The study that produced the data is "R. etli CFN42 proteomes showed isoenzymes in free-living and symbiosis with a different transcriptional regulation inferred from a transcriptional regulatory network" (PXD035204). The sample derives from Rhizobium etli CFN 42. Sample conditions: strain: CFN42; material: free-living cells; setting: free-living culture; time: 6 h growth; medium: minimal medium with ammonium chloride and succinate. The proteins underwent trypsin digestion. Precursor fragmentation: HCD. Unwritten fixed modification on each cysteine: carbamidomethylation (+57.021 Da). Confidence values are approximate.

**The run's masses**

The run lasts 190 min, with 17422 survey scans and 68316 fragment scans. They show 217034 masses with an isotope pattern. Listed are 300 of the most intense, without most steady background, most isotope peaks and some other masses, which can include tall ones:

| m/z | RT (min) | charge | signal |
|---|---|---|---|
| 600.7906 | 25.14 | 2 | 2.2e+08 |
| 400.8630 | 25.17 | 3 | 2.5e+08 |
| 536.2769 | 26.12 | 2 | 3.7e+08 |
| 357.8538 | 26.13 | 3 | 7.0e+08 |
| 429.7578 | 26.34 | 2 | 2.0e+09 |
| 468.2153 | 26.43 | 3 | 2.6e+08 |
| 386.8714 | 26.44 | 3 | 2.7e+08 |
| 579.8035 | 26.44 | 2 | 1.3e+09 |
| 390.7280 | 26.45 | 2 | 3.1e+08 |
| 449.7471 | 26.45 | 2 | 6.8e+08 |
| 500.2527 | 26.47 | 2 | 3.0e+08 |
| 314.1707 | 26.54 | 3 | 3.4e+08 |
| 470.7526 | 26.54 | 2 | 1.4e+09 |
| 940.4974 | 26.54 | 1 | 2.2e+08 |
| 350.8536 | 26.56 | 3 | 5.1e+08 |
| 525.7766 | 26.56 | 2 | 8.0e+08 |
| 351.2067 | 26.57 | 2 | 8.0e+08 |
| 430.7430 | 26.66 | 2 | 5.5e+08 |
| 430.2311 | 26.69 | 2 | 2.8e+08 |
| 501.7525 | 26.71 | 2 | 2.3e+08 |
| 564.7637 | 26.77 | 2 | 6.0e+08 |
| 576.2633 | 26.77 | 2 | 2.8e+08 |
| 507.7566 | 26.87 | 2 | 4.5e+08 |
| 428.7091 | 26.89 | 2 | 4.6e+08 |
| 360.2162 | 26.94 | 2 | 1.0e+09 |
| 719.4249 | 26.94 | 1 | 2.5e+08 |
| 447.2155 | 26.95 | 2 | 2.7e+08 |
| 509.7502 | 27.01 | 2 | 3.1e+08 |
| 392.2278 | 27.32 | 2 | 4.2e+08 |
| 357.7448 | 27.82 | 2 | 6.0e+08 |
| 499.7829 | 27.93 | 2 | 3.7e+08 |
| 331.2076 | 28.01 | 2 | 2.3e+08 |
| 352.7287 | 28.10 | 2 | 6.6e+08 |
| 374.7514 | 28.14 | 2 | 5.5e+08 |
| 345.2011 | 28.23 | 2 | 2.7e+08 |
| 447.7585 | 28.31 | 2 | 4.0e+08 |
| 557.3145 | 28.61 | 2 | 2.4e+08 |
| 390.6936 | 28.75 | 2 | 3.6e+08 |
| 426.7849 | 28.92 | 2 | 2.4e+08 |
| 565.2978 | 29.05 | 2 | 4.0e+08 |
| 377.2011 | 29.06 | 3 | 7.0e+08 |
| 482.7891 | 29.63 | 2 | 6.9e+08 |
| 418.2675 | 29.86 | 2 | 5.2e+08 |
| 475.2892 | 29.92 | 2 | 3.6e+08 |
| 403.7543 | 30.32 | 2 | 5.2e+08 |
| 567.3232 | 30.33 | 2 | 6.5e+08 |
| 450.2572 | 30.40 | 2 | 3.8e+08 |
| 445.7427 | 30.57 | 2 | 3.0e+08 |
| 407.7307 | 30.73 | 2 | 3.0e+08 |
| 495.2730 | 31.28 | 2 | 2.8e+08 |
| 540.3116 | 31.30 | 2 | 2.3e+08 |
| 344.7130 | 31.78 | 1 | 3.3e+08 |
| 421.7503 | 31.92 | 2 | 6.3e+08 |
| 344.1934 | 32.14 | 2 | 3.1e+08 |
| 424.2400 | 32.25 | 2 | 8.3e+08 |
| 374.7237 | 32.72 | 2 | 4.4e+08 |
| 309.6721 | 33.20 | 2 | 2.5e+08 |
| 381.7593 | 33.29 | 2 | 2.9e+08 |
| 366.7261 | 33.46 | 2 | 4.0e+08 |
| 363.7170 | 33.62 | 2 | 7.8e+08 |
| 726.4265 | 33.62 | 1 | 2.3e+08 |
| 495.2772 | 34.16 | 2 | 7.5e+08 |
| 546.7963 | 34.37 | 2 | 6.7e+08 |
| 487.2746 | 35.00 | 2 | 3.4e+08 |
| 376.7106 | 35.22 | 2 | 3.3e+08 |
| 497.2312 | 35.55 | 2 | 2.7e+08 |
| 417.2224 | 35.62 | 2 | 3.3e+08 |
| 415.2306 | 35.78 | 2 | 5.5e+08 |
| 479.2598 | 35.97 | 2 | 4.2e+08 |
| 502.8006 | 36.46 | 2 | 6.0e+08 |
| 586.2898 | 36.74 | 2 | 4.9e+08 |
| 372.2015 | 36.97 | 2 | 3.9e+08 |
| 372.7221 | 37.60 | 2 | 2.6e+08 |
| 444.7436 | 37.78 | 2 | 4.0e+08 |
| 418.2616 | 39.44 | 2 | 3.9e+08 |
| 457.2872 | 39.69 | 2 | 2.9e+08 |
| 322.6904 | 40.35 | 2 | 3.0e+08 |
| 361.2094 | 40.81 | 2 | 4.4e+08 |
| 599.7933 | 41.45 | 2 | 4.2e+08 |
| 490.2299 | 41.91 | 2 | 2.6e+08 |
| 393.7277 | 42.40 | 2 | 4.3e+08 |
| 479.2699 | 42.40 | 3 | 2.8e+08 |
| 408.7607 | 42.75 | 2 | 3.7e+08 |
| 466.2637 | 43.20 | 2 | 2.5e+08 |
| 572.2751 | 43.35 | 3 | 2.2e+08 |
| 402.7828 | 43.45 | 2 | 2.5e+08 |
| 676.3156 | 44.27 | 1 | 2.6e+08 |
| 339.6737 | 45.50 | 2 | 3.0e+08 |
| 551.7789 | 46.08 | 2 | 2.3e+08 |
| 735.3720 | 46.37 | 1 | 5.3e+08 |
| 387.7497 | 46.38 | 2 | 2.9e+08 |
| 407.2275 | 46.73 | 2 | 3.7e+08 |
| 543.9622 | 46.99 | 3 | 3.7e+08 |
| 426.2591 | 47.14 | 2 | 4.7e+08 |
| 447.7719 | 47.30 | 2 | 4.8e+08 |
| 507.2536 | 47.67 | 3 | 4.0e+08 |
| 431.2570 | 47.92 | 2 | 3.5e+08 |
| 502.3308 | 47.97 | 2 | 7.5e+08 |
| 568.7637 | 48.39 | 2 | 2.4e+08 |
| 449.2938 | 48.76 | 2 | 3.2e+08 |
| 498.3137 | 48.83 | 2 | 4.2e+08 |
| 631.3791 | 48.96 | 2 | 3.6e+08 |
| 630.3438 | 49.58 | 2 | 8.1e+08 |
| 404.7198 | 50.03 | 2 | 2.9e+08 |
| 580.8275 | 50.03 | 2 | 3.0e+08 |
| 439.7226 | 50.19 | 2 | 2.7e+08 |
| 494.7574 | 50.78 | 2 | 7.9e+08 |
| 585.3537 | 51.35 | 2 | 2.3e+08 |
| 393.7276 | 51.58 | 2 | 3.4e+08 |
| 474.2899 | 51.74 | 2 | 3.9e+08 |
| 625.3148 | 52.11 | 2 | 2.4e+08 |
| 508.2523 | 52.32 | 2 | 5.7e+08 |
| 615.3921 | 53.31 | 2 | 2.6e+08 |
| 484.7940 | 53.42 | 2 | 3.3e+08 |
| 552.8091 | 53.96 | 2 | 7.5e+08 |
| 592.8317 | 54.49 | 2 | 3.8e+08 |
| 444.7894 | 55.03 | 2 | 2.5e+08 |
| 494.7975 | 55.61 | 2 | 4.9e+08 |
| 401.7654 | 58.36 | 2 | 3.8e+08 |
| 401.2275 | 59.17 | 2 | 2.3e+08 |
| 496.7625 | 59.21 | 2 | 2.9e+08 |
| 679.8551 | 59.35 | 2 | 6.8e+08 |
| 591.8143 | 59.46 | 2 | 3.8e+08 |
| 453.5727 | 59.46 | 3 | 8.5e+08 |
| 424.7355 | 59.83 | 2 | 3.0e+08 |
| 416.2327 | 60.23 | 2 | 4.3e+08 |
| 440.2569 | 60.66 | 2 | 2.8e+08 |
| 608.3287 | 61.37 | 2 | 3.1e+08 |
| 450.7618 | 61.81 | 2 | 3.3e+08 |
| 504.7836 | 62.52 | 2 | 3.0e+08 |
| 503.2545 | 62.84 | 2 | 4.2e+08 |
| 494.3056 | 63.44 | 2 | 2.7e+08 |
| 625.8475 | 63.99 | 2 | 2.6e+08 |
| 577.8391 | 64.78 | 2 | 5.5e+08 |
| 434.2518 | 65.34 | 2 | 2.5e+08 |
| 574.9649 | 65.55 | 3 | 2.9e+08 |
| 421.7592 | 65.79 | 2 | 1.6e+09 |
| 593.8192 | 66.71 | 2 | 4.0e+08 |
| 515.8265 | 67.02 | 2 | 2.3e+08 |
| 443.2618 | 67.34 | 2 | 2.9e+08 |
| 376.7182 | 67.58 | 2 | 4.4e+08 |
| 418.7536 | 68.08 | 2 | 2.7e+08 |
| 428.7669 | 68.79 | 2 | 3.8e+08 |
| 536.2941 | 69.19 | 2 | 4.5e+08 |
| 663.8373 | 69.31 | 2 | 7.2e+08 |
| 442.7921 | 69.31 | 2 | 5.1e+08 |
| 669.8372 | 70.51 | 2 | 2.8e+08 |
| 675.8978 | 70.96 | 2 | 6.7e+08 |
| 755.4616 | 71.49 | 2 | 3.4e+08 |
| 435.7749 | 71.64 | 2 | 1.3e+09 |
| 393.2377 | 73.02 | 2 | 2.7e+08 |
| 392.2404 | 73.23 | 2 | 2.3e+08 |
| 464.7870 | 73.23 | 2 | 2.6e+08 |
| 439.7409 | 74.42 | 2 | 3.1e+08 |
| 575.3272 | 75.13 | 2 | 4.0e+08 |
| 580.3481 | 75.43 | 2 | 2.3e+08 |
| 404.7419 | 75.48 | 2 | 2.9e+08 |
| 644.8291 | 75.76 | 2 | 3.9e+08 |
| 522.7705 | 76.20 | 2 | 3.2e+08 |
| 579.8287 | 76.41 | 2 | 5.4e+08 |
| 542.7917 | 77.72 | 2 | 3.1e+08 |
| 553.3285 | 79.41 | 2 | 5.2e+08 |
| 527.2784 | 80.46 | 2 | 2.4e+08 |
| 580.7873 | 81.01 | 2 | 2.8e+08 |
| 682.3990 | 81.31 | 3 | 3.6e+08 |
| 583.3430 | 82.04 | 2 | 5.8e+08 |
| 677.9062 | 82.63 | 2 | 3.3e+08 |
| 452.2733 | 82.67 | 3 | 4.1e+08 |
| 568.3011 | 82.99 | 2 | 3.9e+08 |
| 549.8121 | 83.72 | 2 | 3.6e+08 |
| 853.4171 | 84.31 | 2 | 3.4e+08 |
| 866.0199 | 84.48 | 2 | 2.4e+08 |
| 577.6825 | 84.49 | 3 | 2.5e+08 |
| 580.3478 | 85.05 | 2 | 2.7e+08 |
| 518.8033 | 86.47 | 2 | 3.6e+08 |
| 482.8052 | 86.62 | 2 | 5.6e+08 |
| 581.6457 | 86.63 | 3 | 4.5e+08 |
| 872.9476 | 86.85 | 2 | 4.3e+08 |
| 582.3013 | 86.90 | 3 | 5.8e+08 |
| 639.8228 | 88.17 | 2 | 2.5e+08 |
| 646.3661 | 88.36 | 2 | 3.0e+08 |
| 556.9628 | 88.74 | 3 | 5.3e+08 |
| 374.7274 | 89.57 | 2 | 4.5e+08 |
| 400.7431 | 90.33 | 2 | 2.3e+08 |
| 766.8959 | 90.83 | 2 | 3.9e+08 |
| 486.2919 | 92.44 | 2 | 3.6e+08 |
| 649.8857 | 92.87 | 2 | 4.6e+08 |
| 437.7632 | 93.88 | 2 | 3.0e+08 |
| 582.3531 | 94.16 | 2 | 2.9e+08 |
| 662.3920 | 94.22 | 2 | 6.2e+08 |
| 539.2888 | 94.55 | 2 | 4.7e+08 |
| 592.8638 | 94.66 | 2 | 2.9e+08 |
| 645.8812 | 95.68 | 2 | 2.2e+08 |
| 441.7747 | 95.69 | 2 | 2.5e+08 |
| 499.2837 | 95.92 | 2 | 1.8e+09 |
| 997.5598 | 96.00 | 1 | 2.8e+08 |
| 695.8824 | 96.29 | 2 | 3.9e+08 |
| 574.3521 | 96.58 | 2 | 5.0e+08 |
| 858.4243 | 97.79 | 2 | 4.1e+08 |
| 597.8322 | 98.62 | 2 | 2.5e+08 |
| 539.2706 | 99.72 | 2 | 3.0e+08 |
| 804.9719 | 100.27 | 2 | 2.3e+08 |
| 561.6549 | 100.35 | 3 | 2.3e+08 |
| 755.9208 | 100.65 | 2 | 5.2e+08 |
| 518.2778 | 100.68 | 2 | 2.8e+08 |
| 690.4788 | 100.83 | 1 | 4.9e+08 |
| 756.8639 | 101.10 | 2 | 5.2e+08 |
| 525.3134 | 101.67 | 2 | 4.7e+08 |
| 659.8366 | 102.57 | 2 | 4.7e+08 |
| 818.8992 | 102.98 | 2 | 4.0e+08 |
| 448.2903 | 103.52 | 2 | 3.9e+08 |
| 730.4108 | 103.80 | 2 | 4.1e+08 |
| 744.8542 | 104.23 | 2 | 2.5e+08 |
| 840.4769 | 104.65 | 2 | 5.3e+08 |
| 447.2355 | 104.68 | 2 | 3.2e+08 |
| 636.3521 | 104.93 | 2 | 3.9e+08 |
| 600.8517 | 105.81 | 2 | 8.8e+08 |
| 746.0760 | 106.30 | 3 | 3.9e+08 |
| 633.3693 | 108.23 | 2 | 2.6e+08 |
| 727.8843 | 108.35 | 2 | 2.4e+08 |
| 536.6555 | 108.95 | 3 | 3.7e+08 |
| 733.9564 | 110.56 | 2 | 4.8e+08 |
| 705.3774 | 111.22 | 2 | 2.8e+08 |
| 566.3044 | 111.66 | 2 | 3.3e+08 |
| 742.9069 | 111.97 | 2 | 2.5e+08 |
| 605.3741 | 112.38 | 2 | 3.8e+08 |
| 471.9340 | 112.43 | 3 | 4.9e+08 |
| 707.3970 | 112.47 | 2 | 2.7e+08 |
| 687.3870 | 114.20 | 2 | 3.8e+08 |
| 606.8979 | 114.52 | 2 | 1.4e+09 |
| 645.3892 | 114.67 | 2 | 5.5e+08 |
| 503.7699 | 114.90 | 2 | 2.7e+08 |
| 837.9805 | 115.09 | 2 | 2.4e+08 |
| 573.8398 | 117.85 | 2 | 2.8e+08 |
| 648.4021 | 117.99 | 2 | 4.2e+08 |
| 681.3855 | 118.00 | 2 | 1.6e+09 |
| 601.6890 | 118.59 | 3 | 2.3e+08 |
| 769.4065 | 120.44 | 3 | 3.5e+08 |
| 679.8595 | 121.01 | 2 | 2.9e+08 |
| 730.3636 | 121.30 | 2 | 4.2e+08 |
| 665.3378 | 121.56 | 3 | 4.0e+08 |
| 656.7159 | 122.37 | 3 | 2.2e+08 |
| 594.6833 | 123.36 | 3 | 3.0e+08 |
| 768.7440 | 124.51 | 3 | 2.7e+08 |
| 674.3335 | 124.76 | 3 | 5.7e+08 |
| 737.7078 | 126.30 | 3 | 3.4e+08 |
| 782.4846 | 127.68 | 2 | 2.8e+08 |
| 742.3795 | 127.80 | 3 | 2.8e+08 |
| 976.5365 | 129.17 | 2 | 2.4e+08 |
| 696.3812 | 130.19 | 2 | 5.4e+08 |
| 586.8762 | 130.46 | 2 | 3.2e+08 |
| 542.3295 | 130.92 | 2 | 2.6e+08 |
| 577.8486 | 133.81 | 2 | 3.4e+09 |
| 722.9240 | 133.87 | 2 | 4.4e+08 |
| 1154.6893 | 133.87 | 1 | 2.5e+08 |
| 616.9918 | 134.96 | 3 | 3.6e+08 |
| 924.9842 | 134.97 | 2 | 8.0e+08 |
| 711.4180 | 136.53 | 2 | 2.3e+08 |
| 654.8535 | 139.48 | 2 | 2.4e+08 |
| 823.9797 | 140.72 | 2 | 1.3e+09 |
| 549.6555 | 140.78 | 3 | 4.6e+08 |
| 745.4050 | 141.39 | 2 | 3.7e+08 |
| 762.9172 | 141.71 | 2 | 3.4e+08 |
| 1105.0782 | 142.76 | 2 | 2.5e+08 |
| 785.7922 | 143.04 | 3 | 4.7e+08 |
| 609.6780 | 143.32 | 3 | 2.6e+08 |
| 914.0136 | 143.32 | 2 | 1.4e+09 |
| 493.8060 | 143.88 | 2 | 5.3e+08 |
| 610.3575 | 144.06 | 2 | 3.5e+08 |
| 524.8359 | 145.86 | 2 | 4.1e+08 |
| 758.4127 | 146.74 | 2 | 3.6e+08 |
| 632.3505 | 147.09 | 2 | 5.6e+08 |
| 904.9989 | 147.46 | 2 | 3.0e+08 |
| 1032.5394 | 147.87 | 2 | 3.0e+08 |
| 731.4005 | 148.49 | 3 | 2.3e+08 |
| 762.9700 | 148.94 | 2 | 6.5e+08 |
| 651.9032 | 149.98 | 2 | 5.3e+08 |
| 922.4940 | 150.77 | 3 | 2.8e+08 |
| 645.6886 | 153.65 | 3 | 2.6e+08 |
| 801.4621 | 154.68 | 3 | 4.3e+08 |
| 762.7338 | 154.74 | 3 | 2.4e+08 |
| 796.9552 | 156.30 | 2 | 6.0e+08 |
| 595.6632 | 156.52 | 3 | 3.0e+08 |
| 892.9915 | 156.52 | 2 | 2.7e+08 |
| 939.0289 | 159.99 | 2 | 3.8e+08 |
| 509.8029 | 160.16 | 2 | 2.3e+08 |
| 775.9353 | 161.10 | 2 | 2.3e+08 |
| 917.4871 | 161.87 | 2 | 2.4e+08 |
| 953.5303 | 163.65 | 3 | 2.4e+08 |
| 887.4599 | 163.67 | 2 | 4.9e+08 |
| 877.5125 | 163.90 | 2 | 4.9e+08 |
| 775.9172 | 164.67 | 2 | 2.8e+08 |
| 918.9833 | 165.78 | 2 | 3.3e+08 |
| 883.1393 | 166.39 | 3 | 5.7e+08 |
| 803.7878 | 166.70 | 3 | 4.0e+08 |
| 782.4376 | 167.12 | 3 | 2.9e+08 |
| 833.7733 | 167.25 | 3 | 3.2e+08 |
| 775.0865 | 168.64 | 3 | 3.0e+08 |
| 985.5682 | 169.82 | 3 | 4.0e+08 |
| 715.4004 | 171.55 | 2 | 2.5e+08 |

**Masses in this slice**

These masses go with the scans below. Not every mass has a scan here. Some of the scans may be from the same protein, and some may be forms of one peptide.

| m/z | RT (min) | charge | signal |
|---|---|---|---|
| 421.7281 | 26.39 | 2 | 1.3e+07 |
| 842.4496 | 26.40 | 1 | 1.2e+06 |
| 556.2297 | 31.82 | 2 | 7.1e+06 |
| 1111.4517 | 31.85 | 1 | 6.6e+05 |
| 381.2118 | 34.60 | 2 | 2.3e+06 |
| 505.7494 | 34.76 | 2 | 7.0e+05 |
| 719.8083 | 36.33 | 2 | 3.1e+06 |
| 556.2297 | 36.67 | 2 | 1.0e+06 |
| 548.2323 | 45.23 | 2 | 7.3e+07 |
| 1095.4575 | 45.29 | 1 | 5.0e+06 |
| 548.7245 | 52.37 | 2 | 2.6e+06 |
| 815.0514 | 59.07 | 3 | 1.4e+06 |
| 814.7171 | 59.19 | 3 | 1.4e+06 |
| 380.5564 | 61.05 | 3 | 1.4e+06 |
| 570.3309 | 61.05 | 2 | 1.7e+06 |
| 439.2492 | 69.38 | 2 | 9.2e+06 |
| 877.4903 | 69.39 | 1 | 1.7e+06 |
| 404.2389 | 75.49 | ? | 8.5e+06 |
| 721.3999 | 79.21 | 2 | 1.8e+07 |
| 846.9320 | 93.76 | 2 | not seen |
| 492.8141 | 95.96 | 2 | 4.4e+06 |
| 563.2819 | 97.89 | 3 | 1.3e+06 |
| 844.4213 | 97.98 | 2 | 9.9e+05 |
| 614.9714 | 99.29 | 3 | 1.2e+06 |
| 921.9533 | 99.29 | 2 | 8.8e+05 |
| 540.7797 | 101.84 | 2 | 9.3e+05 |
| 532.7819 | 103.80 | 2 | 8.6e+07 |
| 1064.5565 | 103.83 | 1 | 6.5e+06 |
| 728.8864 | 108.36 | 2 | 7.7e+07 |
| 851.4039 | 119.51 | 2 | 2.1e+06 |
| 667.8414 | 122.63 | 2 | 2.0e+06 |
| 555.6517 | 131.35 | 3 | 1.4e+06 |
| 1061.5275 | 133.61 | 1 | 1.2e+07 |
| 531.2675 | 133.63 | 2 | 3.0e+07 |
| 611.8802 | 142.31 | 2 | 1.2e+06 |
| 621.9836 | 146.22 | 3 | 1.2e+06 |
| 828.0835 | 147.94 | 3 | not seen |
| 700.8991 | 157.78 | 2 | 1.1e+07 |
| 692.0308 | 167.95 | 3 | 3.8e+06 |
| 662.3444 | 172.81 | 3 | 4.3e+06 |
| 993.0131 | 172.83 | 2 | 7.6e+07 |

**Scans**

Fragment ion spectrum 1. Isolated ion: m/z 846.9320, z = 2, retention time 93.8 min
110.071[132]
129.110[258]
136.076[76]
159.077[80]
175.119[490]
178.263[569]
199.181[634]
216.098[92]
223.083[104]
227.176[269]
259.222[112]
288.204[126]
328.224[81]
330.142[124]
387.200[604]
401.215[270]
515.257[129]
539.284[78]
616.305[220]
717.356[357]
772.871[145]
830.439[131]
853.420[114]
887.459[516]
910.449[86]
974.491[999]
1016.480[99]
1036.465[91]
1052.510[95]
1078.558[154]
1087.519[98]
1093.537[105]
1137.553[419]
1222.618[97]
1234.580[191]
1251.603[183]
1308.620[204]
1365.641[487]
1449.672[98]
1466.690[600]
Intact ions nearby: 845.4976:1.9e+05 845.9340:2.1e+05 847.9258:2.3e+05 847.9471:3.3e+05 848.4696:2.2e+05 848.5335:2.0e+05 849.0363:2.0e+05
Fragment matches: 136.08 immonium Y; 159.08 int(TG); 175.12 y1; 199.18 a2; 216.10 int(TGG); 227.18 b2; 328.22 b3; 330.14 int(TGGN); 387.20 y3; 515.26 y4; 539.28 b6-NH3; 616.31 y5; 717.36 y6; 830.44 y7; 887.46 y8; 974.49 y9; 1137.55 y10; 1234.58 y11-NH3; 1251.60 y11; 1308.62 y12; 1365.64 y13; 1449.67 y14-NH3; 1466.69 y14
Match: LITGGNYSGLTTQPDR (99%)

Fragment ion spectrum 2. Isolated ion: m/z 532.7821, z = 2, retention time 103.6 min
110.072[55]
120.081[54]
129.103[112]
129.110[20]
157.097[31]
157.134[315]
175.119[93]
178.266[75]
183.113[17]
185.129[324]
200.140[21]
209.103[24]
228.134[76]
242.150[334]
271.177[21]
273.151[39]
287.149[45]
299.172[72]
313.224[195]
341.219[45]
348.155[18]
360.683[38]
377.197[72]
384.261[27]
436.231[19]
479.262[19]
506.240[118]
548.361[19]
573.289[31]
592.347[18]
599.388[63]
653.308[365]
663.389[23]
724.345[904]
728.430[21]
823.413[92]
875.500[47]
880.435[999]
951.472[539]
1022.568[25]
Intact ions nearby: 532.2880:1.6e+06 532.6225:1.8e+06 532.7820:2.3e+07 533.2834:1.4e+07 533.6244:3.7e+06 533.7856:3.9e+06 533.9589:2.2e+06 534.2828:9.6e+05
Fragment matches: 120.08 immonium F; 129.10 int(GV-CO); 157.10 int(GV); 157.13 a2; 175.12 y1; 185.13 b2; 228.13 int(AGV); 242.15 b3; 299.17 int(AGVA); 313.22 a4; 341.22 b4; 348.16 int(AFE); 377.20 y3; 506.24 y4; 653.31 y5; 724.35 y6; 823.41 y7; 880.44 y8; 951.47 y9
Match: IAGVAFEMAR (99%)

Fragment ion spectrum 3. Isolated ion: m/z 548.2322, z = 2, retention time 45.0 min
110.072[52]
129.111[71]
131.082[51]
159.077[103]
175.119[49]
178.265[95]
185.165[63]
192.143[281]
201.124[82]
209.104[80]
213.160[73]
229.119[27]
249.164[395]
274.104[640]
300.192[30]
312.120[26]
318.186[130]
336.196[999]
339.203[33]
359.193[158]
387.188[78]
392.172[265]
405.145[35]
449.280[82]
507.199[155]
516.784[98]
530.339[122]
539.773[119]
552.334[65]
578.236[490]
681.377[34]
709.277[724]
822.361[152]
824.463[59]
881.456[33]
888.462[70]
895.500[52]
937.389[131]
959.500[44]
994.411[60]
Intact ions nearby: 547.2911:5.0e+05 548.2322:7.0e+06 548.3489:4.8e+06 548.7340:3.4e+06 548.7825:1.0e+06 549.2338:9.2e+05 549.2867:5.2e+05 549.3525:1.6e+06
Fragment matches: 131.08 a2; 159.08 b2; 175.12 y1; 201.12 int(DI-CO); 229.12 int(DI); 274.10 b3; 359.19 a4; 387.19 b4; 392.17 y3; 507.20 y4; 578.24 y5; 709.28 y6; 822.36 y7; 937.39 y8; 994.41 y9
Match: TGDIMADGCR (99%)

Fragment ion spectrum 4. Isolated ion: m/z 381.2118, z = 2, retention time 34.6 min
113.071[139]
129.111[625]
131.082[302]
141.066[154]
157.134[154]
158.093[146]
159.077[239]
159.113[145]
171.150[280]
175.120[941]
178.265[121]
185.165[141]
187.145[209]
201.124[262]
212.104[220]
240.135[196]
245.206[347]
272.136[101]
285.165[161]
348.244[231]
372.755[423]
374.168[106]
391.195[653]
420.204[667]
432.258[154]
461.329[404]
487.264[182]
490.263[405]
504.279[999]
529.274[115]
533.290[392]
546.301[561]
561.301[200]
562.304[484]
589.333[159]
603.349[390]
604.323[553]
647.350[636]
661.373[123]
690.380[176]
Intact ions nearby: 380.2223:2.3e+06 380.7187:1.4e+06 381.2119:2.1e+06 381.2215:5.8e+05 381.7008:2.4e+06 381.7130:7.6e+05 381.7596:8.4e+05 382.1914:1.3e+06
Fragment matches: 131.08 a2; 141.07 b2-H2O; 158.09 y1-NH3; 159.08 b2; 175.12 y1; 240.14 b3-H2O; 374.17 y3-NH3; 391.20 y3; 504.28 y4; 603.35 y5
Match: GTVLSER (40%); or ASVISER (30%); or SALVTDR (5%)

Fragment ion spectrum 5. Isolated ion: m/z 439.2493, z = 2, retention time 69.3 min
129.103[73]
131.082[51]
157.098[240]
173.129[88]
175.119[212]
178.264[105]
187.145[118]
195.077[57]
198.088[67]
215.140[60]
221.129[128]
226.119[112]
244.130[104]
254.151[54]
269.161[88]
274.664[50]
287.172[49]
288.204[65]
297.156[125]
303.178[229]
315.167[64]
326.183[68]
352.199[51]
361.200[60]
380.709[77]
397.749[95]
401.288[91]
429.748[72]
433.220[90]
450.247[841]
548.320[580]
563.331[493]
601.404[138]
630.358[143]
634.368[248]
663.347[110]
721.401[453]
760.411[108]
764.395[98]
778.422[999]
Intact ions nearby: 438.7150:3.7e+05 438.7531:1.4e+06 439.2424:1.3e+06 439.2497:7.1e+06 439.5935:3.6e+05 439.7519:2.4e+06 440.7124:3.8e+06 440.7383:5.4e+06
Fragment matches: 129.10 a2; 157.10 b2; 175.12 y1; 226.12 b3-H2O; 244.13 b3; 287.17 a4; 297.16 b4-H2O; 303.18 y3; 315.17 b4; 352.20 y7-H2O++; 361.20 y7++; 380.71 y8-H2O++; 433.22 y4-NH3; 450.25 y4; 563.33 y5; 634.37 y6; 721.40 y7; 760.41 y8-H2O; 778.42 y8
Match: VGSAIFGAR (99%)

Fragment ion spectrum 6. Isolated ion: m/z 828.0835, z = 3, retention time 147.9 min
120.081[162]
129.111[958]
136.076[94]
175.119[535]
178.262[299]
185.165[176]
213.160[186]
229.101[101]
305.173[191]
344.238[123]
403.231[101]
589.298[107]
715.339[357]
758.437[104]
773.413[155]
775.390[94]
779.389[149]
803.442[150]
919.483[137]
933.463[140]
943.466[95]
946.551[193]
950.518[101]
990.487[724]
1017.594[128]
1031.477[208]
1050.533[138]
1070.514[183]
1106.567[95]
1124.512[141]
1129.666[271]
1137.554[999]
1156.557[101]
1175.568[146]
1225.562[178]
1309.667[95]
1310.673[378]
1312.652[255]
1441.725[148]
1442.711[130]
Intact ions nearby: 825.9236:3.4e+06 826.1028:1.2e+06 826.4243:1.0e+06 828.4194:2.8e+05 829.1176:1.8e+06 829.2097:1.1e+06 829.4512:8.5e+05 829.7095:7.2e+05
Fragment matches: no ion series assigned
Match: unassigned

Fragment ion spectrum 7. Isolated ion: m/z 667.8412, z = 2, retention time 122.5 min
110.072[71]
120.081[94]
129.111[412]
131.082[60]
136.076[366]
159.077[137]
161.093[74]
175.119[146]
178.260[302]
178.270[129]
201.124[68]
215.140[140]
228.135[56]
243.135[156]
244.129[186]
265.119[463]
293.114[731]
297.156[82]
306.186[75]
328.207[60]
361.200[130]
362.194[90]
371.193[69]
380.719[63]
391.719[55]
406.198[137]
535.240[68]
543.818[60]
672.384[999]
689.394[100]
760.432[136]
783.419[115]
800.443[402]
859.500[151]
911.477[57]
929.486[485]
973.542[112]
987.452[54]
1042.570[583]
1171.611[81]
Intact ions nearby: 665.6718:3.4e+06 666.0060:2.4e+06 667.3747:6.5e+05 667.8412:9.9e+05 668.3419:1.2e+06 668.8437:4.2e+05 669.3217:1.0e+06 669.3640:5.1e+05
Fragment matches: 136.08 immonium Y; 175.12 y1; 215.14 int(TI); 243.14 int(EL); 265.12 a2; 293.11 b2; 361.20 y2; 371.19 int(LEQ); 391.72 y6-H2O++; 406.20 b3; 535.24 b4; 672.38 y5; 783.42 y6-NH3; 800.44 y6; 911.48 y7-H2O; 929.49 y7; 1042.57 y8; 1171.61 y9
Match: YELEQPTIWR (99%)

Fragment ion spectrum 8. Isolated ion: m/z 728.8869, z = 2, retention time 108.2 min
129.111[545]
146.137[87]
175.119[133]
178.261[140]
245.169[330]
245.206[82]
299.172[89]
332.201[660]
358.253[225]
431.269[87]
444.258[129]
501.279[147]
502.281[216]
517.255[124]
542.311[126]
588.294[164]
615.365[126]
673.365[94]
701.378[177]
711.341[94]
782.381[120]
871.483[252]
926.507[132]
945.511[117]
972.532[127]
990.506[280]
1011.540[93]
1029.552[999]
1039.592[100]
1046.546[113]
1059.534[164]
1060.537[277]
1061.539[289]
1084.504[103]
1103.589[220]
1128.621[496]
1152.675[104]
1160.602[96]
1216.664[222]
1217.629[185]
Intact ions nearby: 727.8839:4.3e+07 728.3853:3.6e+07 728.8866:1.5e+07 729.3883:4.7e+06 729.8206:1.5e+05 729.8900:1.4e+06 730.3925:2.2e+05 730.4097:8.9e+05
Fragment matches: no ion series assigned
Match: no confident match

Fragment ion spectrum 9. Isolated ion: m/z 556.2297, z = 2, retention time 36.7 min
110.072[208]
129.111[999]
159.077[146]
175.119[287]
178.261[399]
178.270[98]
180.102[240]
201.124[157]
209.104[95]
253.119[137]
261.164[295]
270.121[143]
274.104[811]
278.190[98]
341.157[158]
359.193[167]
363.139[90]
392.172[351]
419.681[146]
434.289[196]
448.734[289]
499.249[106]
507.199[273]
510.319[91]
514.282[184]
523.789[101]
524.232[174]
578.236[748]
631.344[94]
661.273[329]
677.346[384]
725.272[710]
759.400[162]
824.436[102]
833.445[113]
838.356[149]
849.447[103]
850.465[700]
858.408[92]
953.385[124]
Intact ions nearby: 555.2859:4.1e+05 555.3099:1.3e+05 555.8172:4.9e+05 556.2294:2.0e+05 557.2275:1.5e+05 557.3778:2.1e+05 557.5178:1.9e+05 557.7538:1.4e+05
Compared with scan 3, this peptide measures about 15.99 Da heavier. Recurring here: that scan's b2, b3, y1, y3, y4 and y5. Shifted by that mass: that scan's y6 to 725.27, y7 to 838.36, y8 to 953.39.
Fragment matches: 159.08 b2; 175.12 y1; 274.10 b3; 363.14 y6++; 392.17 y3; 419.68 y7++; 507.20 y4; 524.23 p-CH4SO++; 578.24 y5; 661.27 y6-CH4SO; 725.27 y6; 838.36 y7; 953.39 y8
Match: TGDIM[Oxidation]ADGCR (99%)

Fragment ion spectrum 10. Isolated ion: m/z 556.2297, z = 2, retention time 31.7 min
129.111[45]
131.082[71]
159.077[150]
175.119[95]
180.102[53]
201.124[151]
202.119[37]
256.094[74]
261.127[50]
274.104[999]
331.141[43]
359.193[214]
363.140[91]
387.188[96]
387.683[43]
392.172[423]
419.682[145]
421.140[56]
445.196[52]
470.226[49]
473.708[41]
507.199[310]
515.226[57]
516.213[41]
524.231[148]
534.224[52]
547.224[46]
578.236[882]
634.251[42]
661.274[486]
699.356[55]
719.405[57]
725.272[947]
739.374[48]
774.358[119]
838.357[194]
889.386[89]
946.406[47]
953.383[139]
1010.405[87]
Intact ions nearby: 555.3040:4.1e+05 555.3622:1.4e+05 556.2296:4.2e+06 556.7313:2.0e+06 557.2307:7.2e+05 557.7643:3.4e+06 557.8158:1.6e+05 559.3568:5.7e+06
The same precursor as scan 9, but 5 min earlier. The peaks in common include that scan's y3, y4, y5, y6, y6++, y7, y7++ and y8.
Fragment matches: 131.08 a2; 159.08 b2; 175.12 y1; 256.09 b3-H2O; 261.13 int(IM[Oxidation]); 274.10 b3; 331.14 y6-CH4SO++; 359.19 a4; 363.14 y6++; 387.19 b4; 387.68 y7-CH4SO++; 392.17 y3; 419.68 y7++; 470.23 b5-CH4SO; 507.20 y4; 516.21 b5-H2O; 524.23 p-CH4SO++; 534.22 b5; 547.22 p-H2O++; 578.24 y5; 661.27 y6-CH4SO; 725.27 y6; 774.36 y7-CH4SO; 838.36 y7; 889.39 y8-CH4SO; 946.41 y9-CH4SO; 953.38 y8; 1010.41 y9
Match: TGDIM[Oxidation]ADGCR (99%)

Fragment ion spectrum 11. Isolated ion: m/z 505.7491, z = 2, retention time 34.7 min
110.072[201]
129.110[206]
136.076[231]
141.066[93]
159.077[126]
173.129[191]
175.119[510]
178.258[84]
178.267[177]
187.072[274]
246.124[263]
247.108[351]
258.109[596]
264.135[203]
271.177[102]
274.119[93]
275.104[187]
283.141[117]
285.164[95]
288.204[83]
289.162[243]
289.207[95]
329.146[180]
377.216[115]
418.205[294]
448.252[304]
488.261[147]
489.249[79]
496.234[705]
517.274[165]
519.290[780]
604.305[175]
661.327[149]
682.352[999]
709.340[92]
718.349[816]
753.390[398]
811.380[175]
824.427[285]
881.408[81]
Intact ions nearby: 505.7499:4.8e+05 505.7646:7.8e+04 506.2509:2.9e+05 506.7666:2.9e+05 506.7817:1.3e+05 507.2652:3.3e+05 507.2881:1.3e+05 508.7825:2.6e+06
Fragment matches: 136.08 immonium Y; 159.08 a2; 175.12 y1; 187.07 b2; 258.11 b3; 329.15 b4; 377.22 y3; 448.25 y4; 519.29 y5; 682.35 y6; 753.39 y7; 824.43 y8
Match: ADAAYAATTR (99%)

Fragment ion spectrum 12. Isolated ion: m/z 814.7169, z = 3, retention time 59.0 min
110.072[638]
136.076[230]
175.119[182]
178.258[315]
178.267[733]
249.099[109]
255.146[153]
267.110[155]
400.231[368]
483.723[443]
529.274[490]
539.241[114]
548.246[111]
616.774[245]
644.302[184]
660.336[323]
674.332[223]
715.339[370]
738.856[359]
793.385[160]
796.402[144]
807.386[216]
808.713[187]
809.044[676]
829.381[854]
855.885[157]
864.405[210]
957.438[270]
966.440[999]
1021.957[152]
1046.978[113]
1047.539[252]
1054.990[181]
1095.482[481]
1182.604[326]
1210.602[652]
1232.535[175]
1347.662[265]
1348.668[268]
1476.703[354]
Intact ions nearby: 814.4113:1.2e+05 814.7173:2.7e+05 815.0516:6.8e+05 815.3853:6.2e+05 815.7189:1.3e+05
Fragment matches: 110.07 immonium H; 136.08 immonium Y; 175.12 y1; 249.10 int(HE-H2O); 255.15 y2-NH3; 267.11 int(HE); 400.23 y4; 483.72 y9++; 529.27 y5; 539.24 y10-H2O++; 548.25 y10++; 616.77 y11++; 644.30 y6; 674.33 b11++; 715.34 y7; 738.86 b12++; 807.39 b13++; 808.71 p-H2O+++; 809.04 p-NH3+++; 829.38 y8; 855.89 y15++; 864.41 b14++; 957.44 b16++; 966.44 y9; 1021.96 b17++; 1047.54 b9; 1054.99 y18++; 1095.48 y10; 1182.60 a10; 1210.60 b10; 1232.54 y11; 1347.66 b11; 1348.67 b11 isotope; 1476.70 b12
Match: YGIQNRPFAYHEHNADEAGPR (99%)

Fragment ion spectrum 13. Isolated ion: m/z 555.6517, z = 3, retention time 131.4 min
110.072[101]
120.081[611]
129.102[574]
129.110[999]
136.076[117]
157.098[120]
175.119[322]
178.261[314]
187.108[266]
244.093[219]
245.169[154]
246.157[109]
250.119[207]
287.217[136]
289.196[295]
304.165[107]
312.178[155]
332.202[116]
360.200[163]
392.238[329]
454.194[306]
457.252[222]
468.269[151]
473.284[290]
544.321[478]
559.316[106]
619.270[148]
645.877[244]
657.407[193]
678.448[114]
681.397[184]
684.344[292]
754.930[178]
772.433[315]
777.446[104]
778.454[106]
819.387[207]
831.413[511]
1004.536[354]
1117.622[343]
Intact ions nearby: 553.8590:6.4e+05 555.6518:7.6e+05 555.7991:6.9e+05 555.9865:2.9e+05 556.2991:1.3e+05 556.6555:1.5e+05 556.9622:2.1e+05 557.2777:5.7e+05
Fragment matches: no ion series assigned
Match: not identified

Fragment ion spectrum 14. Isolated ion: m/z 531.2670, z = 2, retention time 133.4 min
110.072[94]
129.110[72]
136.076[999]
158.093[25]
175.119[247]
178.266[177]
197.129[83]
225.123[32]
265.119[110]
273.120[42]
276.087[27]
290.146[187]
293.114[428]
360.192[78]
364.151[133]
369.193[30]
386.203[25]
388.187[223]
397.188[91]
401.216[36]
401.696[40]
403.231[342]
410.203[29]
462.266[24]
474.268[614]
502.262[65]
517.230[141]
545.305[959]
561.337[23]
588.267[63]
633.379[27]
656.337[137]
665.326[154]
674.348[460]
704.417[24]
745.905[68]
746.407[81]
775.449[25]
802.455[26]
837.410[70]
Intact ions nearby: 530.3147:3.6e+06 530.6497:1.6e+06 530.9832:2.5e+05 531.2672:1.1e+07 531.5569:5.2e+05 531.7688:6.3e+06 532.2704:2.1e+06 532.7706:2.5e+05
Fragment matches: 136.08 immonium Y; 158.09 y1-NH3; 175.12 y1; 197.13 a2; 225.12 b2; 265.12 int(YE-CO); 273.12 y2-NH3; 290.15 y2; 293.11 int(YE); 360.19 a3; 364.15 int(YEA); 386.20 y3-NH3; 388.19 b3; 403.23 y3; 410.20 y7-H2O++; 474.27 y4; 517.23 b4; 545.31 y5; 588.27 b5; 656.34 y6-H2O; 674.35 y6; 837.41 y7
Match: [Gln->pyro-Glu]-QLYEAALDR (99%)

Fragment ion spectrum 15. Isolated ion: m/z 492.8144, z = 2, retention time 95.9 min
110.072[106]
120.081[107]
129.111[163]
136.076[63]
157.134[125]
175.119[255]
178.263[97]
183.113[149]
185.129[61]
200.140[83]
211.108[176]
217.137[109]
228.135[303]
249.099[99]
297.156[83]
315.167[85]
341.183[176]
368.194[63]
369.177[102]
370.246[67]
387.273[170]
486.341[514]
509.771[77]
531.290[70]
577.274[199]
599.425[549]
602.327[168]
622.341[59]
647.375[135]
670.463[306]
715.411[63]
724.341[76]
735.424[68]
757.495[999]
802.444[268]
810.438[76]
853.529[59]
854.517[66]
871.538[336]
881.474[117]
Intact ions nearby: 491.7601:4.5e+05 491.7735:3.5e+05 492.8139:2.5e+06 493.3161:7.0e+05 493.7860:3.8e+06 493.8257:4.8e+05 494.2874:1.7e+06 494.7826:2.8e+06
Fragment matches: 157.13 int(AI-CO); 175.12 y1; 185.13 int(AI); 200.14 a2; 211.11 b2-NH3; 228.14 b2; 297.16 b3-H2O; 315.17 b3; 368.19 b4-H2O; 369.18 b4-NH3; 370.25 y3-NH3; 387.27 y3; 486.34 y4; 599.43 y5; 670.46 y6; 757.50 y7; 853.53 y8-H2O; 854.52 y8-NH3; 871.54 y8
Match: LNSAIVLVR (99%)

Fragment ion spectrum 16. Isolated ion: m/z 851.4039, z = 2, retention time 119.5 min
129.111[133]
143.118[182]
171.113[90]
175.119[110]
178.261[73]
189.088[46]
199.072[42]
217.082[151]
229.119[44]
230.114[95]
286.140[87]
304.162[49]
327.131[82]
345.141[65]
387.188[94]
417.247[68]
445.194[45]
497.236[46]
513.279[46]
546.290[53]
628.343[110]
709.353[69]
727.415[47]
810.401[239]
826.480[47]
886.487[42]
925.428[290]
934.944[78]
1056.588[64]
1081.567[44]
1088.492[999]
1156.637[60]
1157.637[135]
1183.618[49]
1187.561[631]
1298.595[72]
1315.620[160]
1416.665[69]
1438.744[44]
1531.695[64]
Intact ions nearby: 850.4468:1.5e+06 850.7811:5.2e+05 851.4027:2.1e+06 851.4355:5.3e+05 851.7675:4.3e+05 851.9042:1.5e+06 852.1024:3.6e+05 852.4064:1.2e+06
Fragment matches: 143.12 a2; 171.11 b2; 175.12 y1; 189.09 int(DT-CO); 199.07 int(DT-H2O); 217.08 int(DT); 229.12 int(ID); 230.11 int(TQ); 286.14 b3; 304.16 y2; 327.13 int(DTQ-H2O); 345.14 int(DTQ); 387.19 b4; 417.25 y3; 497.24 b5-H2O; 546.29 y4; 709.35 y5; 810.40 y6; 925.43 y7; 1088.49 y8; 1187.56 y9; 1298.60 y10-NH3; 1315.62 y10; 1416.67 y11; 1531.70 y12
Match: GIDTQVYDTYEIER (99%)

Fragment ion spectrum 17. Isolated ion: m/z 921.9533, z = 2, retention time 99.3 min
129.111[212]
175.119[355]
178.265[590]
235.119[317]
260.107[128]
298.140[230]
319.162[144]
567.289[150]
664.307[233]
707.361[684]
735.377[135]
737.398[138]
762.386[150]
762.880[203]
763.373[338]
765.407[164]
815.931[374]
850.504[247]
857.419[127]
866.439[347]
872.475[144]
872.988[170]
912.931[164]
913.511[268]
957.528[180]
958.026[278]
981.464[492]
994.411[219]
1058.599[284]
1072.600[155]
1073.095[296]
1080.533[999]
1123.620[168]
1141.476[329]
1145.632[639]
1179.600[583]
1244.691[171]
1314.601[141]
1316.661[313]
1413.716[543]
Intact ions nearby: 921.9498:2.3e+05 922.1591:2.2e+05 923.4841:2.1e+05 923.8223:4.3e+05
Fragment matches: 175.12 y1; 235.12 int(PH); 567.29 y5; 664.31 b6; 707.36 y13++; 735.38 a7; 737.40 y7; 762.39 y14-H2O++; 762.88 y14-NH3++; 763.37 b7; 866.44 y8; 981.46 y9; 1080.53 y10; 1179.60 y11; 1316.66 y12; 1413.72 y13
Match: VSDQPHVVDEAVSGFTR (99%)

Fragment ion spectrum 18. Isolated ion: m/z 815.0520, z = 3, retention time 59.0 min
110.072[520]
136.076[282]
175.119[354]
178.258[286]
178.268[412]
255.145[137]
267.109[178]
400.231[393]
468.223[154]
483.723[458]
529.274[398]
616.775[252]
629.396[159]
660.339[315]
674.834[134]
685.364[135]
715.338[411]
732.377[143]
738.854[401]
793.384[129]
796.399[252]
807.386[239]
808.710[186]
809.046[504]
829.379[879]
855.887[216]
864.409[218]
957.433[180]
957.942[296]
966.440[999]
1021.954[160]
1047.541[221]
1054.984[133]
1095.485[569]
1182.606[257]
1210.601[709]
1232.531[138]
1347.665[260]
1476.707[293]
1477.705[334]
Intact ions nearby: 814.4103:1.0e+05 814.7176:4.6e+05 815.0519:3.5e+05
Fragment matches: 110.07 immonium H; 136.08 immonium Y; 175.12 y1; 255.15 y2-NH3; 267.11 int(HE); 400.23 y4; 483.72 y9++; 529.27 y5; 616.78 y11++; 715.34 y7; 732.38 b6; 738.85 b12++; 807.39 b13++; 808.71 p-H2O+++; 809.05 p-NH3+++; 829.38 y8; 855.89 y15++; 864.41 b14++; 957.43 b16++; 957.94 b16++ isotope; 966.44 y9; 1021.95 b17++; 1047.54 b9; 1054.98 y18++; 1095.49 y10; 1182.61 a10; 1210.60 b10; 1232.53 y11; 1347.67 b11; 1476.71 b12; 1477.71 b12 isotope
Match: YGIQNRPFAYHEHNADEAGPR with an M+1 precursor (99%)

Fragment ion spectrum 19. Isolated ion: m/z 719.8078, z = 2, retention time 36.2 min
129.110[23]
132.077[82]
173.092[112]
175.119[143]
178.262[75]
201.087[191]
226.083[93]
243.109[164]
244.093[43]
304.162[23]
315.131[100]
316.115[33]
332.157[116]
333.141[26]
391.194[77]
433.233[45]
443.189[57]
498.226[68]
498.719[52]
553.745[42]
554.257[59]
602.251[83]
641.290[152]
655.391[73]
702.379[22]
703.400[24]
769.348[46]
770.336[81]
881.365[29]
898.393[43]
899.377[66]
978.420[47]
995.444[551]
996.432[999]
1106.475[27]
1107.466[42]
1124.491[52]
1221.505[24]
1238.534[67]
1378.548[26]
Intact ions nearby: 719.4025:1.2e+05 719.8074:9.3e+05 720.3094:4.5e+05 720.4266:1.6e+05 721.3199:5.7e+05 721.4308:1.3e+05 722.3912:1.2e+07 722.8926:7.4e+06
Fragment matches: 173.09 a2; 175.12 y1; 201.09 b2; 226.08 int(EN-H2O); 243.11 int(NQ); 244.09 int(EN); 304.16 y2; 315.13 b3; 391.19 y3; 443.19 b4; 498.72 y8++; 553.75 y9-H2O++; 554.26 y4; 641.29 y5; 770.34 y6; 881.37 y7-H2O; 899.38 y7; 978.42 y8-H2O; 996.43 y8; 1106.48 y9-H2O; 1107.47 y9-NH3; 1124.49 y9; 1221.51 y10-NH3; 1238.53 y10
Match: AENQPEQ[Deamidated]SYSER (95%)

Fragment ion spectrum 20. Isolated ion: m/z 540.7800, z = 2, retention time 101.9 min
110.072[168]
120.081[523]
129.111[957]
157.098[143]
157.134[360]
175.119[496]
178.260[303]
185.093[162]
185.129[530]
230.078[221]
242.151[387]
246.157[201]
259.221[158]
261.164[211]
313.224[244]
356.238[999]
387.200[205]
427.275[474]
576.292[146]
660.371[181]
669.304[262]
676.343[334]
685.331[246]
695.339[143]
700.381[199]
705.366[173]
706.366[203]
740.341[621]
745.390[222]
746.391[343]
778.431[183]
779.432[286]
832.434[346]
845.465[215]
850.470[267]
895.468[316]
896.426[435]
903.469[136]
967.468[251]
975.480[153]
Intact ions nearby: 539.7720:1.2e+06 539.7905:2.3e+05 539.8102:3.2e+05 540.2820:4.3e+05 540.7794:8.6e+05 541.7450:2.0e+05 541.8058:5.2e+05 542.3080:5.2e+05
Against scan 2, the neutral mass is about 16.00 Da heavier. Recurring here: that scan's b2, b3 and y1. Shifted by that mass: that scan's y5 to 669.30, y6 to 740.34, y8 to 896.43, y9 to 967.47.
Fragment matches: 120.08 immonium F; 157.13 a2; 175.12 y1; 185.13 b2; 242.15 b3; 246.16 y2; 669.30 y5; 676.34 y6-CH4SO; 740.34 y6; 832.43 y8-CH4SO; 896.43 y8; 903.47 y9-CH4SO; 967.47 y9
Match: IAGVAFEM[Oxidation]AR (99%)

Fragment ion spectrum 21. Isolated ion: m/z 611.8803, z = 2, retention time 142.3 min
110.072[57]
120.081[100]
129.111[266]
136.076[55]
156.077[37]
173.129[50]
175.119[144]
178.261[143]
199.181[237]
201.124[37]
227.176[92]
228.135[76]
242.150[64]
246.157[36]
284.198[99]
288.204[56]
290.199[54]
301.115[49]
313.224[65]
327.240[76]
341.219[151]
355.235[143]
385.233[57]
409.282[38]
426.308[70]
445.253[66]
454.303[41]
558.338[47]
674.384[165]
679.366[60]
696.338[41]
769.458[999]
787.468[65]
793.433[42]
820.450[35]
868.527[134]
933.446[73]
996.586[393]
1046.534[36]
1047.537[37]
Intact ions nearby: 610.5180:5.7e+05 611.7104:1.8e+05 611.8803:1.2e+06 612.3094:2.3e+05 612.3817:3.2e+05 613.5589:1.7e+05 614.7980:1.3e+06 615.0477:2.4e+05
Fragment matches: 175.12 y1; 199.18 a2; 227.18 b2; 228.14 int(GAV); 242.15 int(LGA); 284.20 b3; 288.20 y2; 327.24 a4; 341.22 int(LGAV); 355.24 b4; 385.23 y7++; 426.31 a5; 454.30 b5; 769.46 y7; 868.53 y8; 996.59 y10
Match: LLGAVPAALELR (99%)

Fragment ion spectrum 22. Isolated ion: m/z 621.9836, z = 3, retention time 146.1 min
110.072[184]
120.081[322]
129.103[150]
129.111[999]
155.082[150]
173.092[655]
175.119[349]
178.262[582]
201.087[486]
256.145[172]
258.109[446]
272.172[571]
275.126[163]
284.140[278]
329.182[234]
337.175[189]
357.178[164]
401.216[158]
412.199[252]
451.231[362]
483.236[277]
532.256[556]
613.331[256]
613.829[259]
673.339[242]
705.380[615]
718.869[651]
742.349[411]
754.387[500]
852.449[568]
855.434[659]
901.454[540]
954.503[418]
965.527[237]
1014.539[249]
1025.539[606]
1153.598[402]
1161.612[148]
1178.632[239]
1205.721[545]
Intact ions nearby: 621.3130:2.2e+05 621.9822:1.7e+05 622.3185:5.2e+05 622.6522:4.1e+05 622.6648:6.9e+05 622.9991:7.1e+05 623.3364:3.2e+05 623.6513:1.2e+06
Fragment matches: 110.07 immonium H; 173.09 a2; 175.12 y1; 201.09 b2; 258.11 b3; 329.18 a4; 357.18 b4; 412.20 int(PWQ); 483.24 int(APWQ); 718.87 y12++; 742.35 y6; 754.39 y13++; 855.43 y7; 954.50 y8; 1025.54 y9; 1153.60 y10
Match: AEGVAPWQAVIEATEHR (99%)

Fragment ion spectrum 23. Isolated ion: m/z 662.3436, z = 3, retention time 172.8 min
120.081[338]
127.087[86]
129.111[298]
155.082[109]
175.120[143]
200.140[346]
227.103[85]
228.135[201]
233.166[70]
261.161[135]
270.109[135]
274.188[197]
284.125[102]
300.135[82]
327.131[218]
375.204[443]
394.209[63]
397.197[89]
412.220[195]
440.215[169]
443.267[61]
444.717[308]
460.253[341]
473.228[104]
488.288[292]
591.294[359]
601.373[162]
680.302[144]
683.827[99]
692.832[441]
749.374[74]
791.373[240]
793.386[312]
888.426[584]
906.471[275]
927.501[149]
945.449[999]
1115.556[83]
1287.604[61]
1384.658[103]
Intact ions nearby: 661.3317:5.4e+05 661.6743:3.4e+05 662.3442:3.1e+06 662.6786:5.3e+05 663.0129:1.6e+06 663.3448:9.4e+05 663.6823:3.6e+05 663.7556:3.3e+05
Fragment matches: 120.08 immonium F; 127.09 int(PG-CO); 155.08 int(PG); 175.12 y1; 200.14 a2; 227.10 int(PE); 228.14 b2; 233.17 int(LF-CO); 261.16 int(LF); 270.11 int(PGD); 274.19 y2; 284.13 int(GPE); 327.13 int(PGDG); 375.20 b3; 440.22 int(PGDGI); 444.72 y8++; 460.25 y4; 473.23 y9++; 488.29 b4; 591.29 y5; 601.37 b5; 683.83 y14-H2O++; 692.83 y14++; 749.37 y15++; 791.37 y7; 888.43 y8; 927.50 b9; 945.45 y9; 1115.56 y11; 1287.60 y13; 1384.66 y14
Match: NLFLLPGDGIGPEAMGEVR (99%)

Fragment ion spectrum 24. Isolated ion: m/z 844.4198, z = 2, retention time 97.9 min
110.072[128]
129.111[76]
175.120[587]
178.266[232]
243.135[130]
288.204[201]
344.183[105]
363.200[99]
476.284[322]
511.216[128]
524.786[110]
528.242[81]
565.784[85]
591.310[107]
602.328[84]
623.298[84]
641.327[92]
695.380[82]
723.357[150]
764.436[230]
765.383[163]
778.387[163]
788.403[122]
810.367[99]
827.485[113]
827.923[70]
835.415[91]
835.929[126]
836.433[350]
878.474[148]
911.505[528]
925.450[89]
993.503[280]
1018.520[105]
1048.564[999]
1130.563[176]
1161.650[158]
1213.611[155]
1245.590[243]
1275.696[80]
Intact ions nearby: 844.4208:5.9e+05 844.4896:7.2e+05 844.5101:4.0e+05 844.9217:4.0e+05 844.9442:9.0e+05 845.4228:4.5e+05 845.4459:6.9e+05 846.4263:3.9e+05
Fragment matches: 110.07 immonium H; 175.12 y1; 243.14 b2; 344.18 b3; 565.78 y9++; 602.33 y5; 623.30 y10++; 723.36 y12++; 810.37 b7; 835.42 p-H2O++; 878.47 y7; 993.50 y8; 1130.56 y9; 1245.59 y10
Match: LETVDHDIYALQDR (99%)

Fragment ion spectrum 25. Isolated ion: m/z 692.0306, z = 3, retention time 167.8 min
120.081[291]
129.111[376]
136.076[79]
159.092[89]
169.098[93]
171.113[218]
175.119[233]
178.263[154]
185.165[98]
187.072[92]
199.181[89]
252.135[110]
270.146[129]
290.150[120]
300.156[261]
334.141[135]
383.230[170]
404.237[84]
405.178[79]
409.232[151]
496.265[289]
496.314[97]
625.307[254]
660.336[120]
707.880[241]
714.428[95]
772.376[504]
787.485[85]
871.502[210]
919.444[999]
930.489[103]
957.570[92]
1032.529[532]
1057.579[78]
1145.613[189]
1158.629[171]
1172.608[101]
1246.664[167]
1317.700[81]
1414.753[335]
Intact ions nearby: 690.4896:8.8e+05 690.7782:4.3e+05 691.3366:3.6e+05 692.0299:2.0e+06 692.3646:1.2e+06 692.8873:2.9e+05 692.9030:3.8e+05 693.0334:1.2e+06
Fragment matches: 120.08 immonium F; 169.10 int(AP); 171.11 b2; 175.12 y1; 187.07 int(GE); 252.14 int(PAT-H2O); 270.15 int(PAT); 290.15 int(FAA); 300.16 b3; 334.14 int(GEF); 383.23 int(PATL); 405.18 int(GEFA); 409.23 y3; 496.27 y4; 496.31 int(PATLI); 625.31 y5; 660.34 b7; 707.88 y12++; 772.38 y6; 919.44 y7; 1032.53 y8; 1145.61 y9; 1246.66 y10; 1317.70 y11; 1414.75 y12
Match: LGEFAAAPATLIFFESPHR (99%)

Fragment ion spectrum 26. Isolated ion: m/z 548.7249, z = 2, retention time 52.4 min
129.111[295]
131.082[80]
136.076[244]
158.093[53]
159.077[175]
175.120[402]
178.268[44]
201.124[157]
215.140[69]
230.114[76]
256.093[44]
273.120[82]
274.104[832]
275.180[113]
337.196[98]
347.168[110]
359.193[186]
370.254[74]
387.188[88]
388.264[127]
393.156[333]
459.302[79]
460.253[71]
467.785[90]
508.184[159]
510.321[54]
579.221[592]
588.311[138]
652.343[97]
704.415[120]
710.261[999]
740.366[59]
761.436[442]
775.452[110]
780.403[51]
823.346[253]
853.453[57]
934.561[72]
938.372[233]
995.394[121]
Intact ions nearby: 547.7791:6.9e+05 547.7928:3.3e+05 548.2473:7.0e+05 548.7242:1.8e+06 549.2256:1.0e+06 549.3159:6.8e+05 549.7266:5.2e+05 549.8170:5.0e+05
Fragment matches: no ion series assigned
Match: no confident match

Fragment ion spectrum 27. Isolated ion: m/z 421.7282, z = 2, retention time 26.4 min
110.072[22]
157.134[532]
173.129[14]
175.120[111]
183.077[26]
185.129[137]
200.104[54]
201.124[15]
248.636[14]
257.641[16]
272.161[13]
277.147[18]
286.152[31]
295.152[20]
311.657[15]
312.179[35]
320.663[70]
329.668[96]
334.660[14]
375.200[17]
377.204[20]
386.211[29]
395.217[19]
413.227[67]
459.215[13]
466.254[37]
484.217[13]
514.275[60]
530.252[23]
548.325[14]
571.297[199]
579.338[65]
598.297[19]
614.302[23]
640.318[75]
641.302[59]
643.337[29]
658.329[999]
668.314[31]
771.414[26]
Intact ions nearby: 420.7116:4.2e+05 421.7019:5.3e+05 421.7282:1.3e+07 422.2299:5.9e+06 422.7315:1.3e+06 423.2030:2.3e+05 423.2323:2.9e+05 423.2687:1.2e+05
Fragment matches: 110.07 immonium H; 157.13 a2; 173.13 int(LS-CO); 175.12 y1; 185.13 b2; 201.12 int(LS); 248.64 y4-H2O++; 257.64 y4++; 272.16 b3; 277.15 y5-H2O++; 286.15 y5++; 295.15 y2-NH3; 312.18 y2; 320.66 y6-H2O++; 329.67 y6++; 377.20 y7-H2O++; 386.21 y7++; 395.22 y3-H2O; 413.23 y3; 514.28 y4; 571.30 y5; 640.32 y6-H2O; 641.30 y6-NH3; 658.33 y6; 771.41 y7
Match: ALSGTTHR (99%)

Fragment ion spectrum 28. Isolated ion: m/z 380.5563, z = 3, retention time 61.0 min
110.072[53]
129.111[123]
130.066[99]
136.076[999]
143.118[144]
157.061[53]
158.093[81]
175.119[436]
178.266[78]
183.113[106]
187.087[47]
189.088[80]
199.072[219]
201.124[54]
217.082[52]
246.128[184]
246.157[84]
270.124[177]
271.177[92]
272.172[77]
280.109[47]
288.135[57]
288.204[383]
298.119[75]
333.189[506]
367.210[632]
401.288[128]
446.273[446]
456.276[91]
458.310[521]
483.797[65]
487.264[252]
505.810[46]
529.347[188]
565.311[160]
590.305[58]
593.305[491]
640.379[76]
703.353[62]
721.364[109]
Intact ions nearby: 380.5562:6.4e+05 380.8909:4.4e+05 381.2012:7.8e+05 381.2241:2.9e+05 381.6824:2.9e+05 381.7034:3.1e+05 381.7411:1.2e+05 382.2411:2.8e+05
Fragment matches: 158.09 y1-NH3; 175.12 y1; 201.12 a2; 271.18 y2-NH3; 288.20 y2; 367.21 b3-H2O; 401.29 y3; 456.28 y8++; 458.31 y4; 505.81 y9++; 529.35 y5; 593.31 b5-H2O; 640.38 y6-H2O; 721.36 b7-H2O
Match: EVRPEAGLLR (99%)

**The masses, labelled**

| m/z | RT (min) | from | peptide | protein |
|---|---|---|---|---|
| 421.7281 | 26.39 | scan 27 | ALSGTTHR | RHE_CH00002 |
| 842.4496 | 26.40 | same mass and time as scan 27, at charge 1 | ALSGTTHR | RHE_CH00002 |
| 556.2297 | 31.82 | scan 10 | TGDIM[Oxidation]ADGCR | leuB |
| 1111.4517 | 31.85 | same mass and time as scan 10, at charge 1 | TGDIM[Oxidation]ADGCR | leuB |
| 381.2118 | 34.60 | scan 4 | GTVLSER (only a guess) | - |
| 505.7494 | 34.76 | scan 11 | ADAAYAATTR | Hypothetical conserved protein (Q2K210) |
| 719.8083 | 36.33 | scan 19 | AENQPEQ[Deamidated]SYSER | Probable transcriptional regulator protein, CarD family (Q2K317) |
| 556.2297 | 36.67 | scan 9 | TGDIM[Oxidation]ADGCR | leuB |
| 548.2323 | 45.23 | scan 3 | TGDIMADGCR | leuB |
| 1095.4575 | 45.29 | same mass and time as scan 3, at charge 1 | TGDIMADGCR | leuB |
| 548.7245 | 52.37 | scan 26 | unknown | - |
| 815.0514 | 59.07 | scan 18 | YGIQNRPFAYHEHNADEAGPR with an M+1 precursor | rsmI |
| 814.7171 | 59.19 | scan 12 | YGIQNRPFAYHEHNADEAGPR | rsmI |
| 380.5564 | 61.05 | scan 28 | EVRPEAGLLR | leuB |
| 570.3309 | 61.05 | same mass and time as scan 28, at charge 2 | EVRPEAGLLR | leuB |
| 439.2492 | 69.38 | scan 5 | VGSAIFGAR | Pyridoxal phosphate homeostasis protein (A0A7W7EDQ0) |
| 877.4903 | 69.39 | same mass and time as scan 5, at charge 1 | VGSAIFGAR | Pyridoxal phosphate homeostasis protein (A0A7W7EDQ0) |
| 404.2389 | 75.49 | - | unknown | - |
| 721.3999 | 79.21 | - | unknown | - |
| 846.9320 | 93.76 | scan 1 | LITGGNYSGLTTQPDR | Hypothetical conserved protein (Q2K210) |
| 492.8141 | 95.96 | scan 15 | LNSAIVLVR | RHE_CH00002 |
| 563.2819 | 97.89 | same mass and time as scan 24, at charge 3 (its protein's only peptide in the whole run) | LETVDHDIYALQDR | Probable magnesium and cobalt transporter protein (Q2KBS1) (rests on one peptide) |
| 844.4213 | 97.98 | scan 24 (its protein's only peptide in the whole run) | LETVDHDIYALQDR | Probable magnesium and cobalt transporter protein (Q2KBS1) (rests on one peptide) |
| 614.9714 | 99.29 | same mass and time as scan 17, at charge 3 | VSDQPHVVDEAVSGFTR | Probable efflux transporter protein, acriflavin resistance protein family (Q2JZ12) |
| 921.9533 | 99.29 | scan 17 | VSDQPHVVDEAVSGFTR | Probable efflux transporter protein, acriflavin resistance protein family (Q2JZ12) |
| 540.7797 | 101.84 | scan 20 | IAGVAFEM[Oxidation]AR | leuB |
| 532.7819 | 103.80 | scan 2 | IAGVAFEMAR | leuB |
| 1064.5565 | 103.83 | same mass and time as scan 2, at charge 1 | IAGVAFEMAR | leuB |
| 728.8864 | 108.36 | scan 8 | unknown | - |
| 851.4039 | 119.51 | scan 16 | GIDTQVYDTYEIER | leuB |
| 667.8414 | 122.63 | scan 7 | YELEQPTIWR | Probable efflux transporter protein, acriflavin resistance protein family (Q2JZ12) |
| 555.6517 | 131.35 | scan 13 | unknown | - |
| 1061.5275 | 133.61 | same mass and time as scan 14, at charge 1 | [Gln->pyro-Glu]-QLYEAALDR | Probable transcriptional regulator protein, CarD family (Q2K317) |
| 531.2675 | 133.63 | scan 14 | [Gln->pyro-Glu]-QLYEAALDR | Probable transcriptional regulator protein, CarD family (Q2K317) |
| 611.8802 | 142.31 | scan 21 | LLGAVPAALELR | Hypothetical conserved protein (Q2K210) |
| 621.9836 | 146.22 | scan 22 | AEGVAPWQAVIEATEHR | Probable efflux transporter protein, acriflavin resistance protein family (Q2JZ12) |
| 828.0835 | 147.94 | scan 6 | unknown | - |
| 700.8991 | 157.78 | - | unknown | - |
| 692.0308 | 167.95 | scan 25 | LGEFAAAPATLIFFESPHR | rsmI |
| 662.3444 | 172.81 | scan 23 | NLFLLPGDGIGPEAMGEVR | leuB |
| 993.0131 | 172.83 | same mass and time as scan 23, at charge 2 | NLFLLPGDGIGPEAMGEVR | leuB |

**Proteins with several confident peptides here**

- Scans 1, 11 and 21: 3 peptides of Hypothetical conserved protein (RHE_PB00084, Q2K210). These scans cover residues 218-227, 242-253 and 1036-1051 of its 1156 residues.
- Scans 2, 3, 9, 10, 16, 20, 23 and 28: 5 peptides of 3-isopropylmalate dehydrogenase (leuB, Q2K2V0). These scans cover residues 5-23, 86-95, 159-182 and 341-350 of its 370 residues.
- Scans 7, 17 and 22: 3 peptides of Probable efflux transporter protein, acriflavin resistance protein family (RHE_PF00284, Q2JZ12). These scans cover residues 323-339, 788-797 and 937-953 of its 1023 residues.
- Scans 12, 18 and 25: 2 peptides of Ribosomal RNA small subunit methyltransferase I (rsmI, Q2KDE5). These scans cover residues 128-148 and 228-246 of its 360 residues.
- Scans 14 and 19: 2 peptides of Probable transcriptional regulator protein, CarD family (RHE_CH04025, Q2K317). These scans cover residues 126-146 of its 190 residues.
- Scans 15 and 27: 2 peptides of 7-methyl-GTP pyrophosphatase (RHE_CH00002, Q2KEA0). These scans cover residues 101-117 of its 199 residues.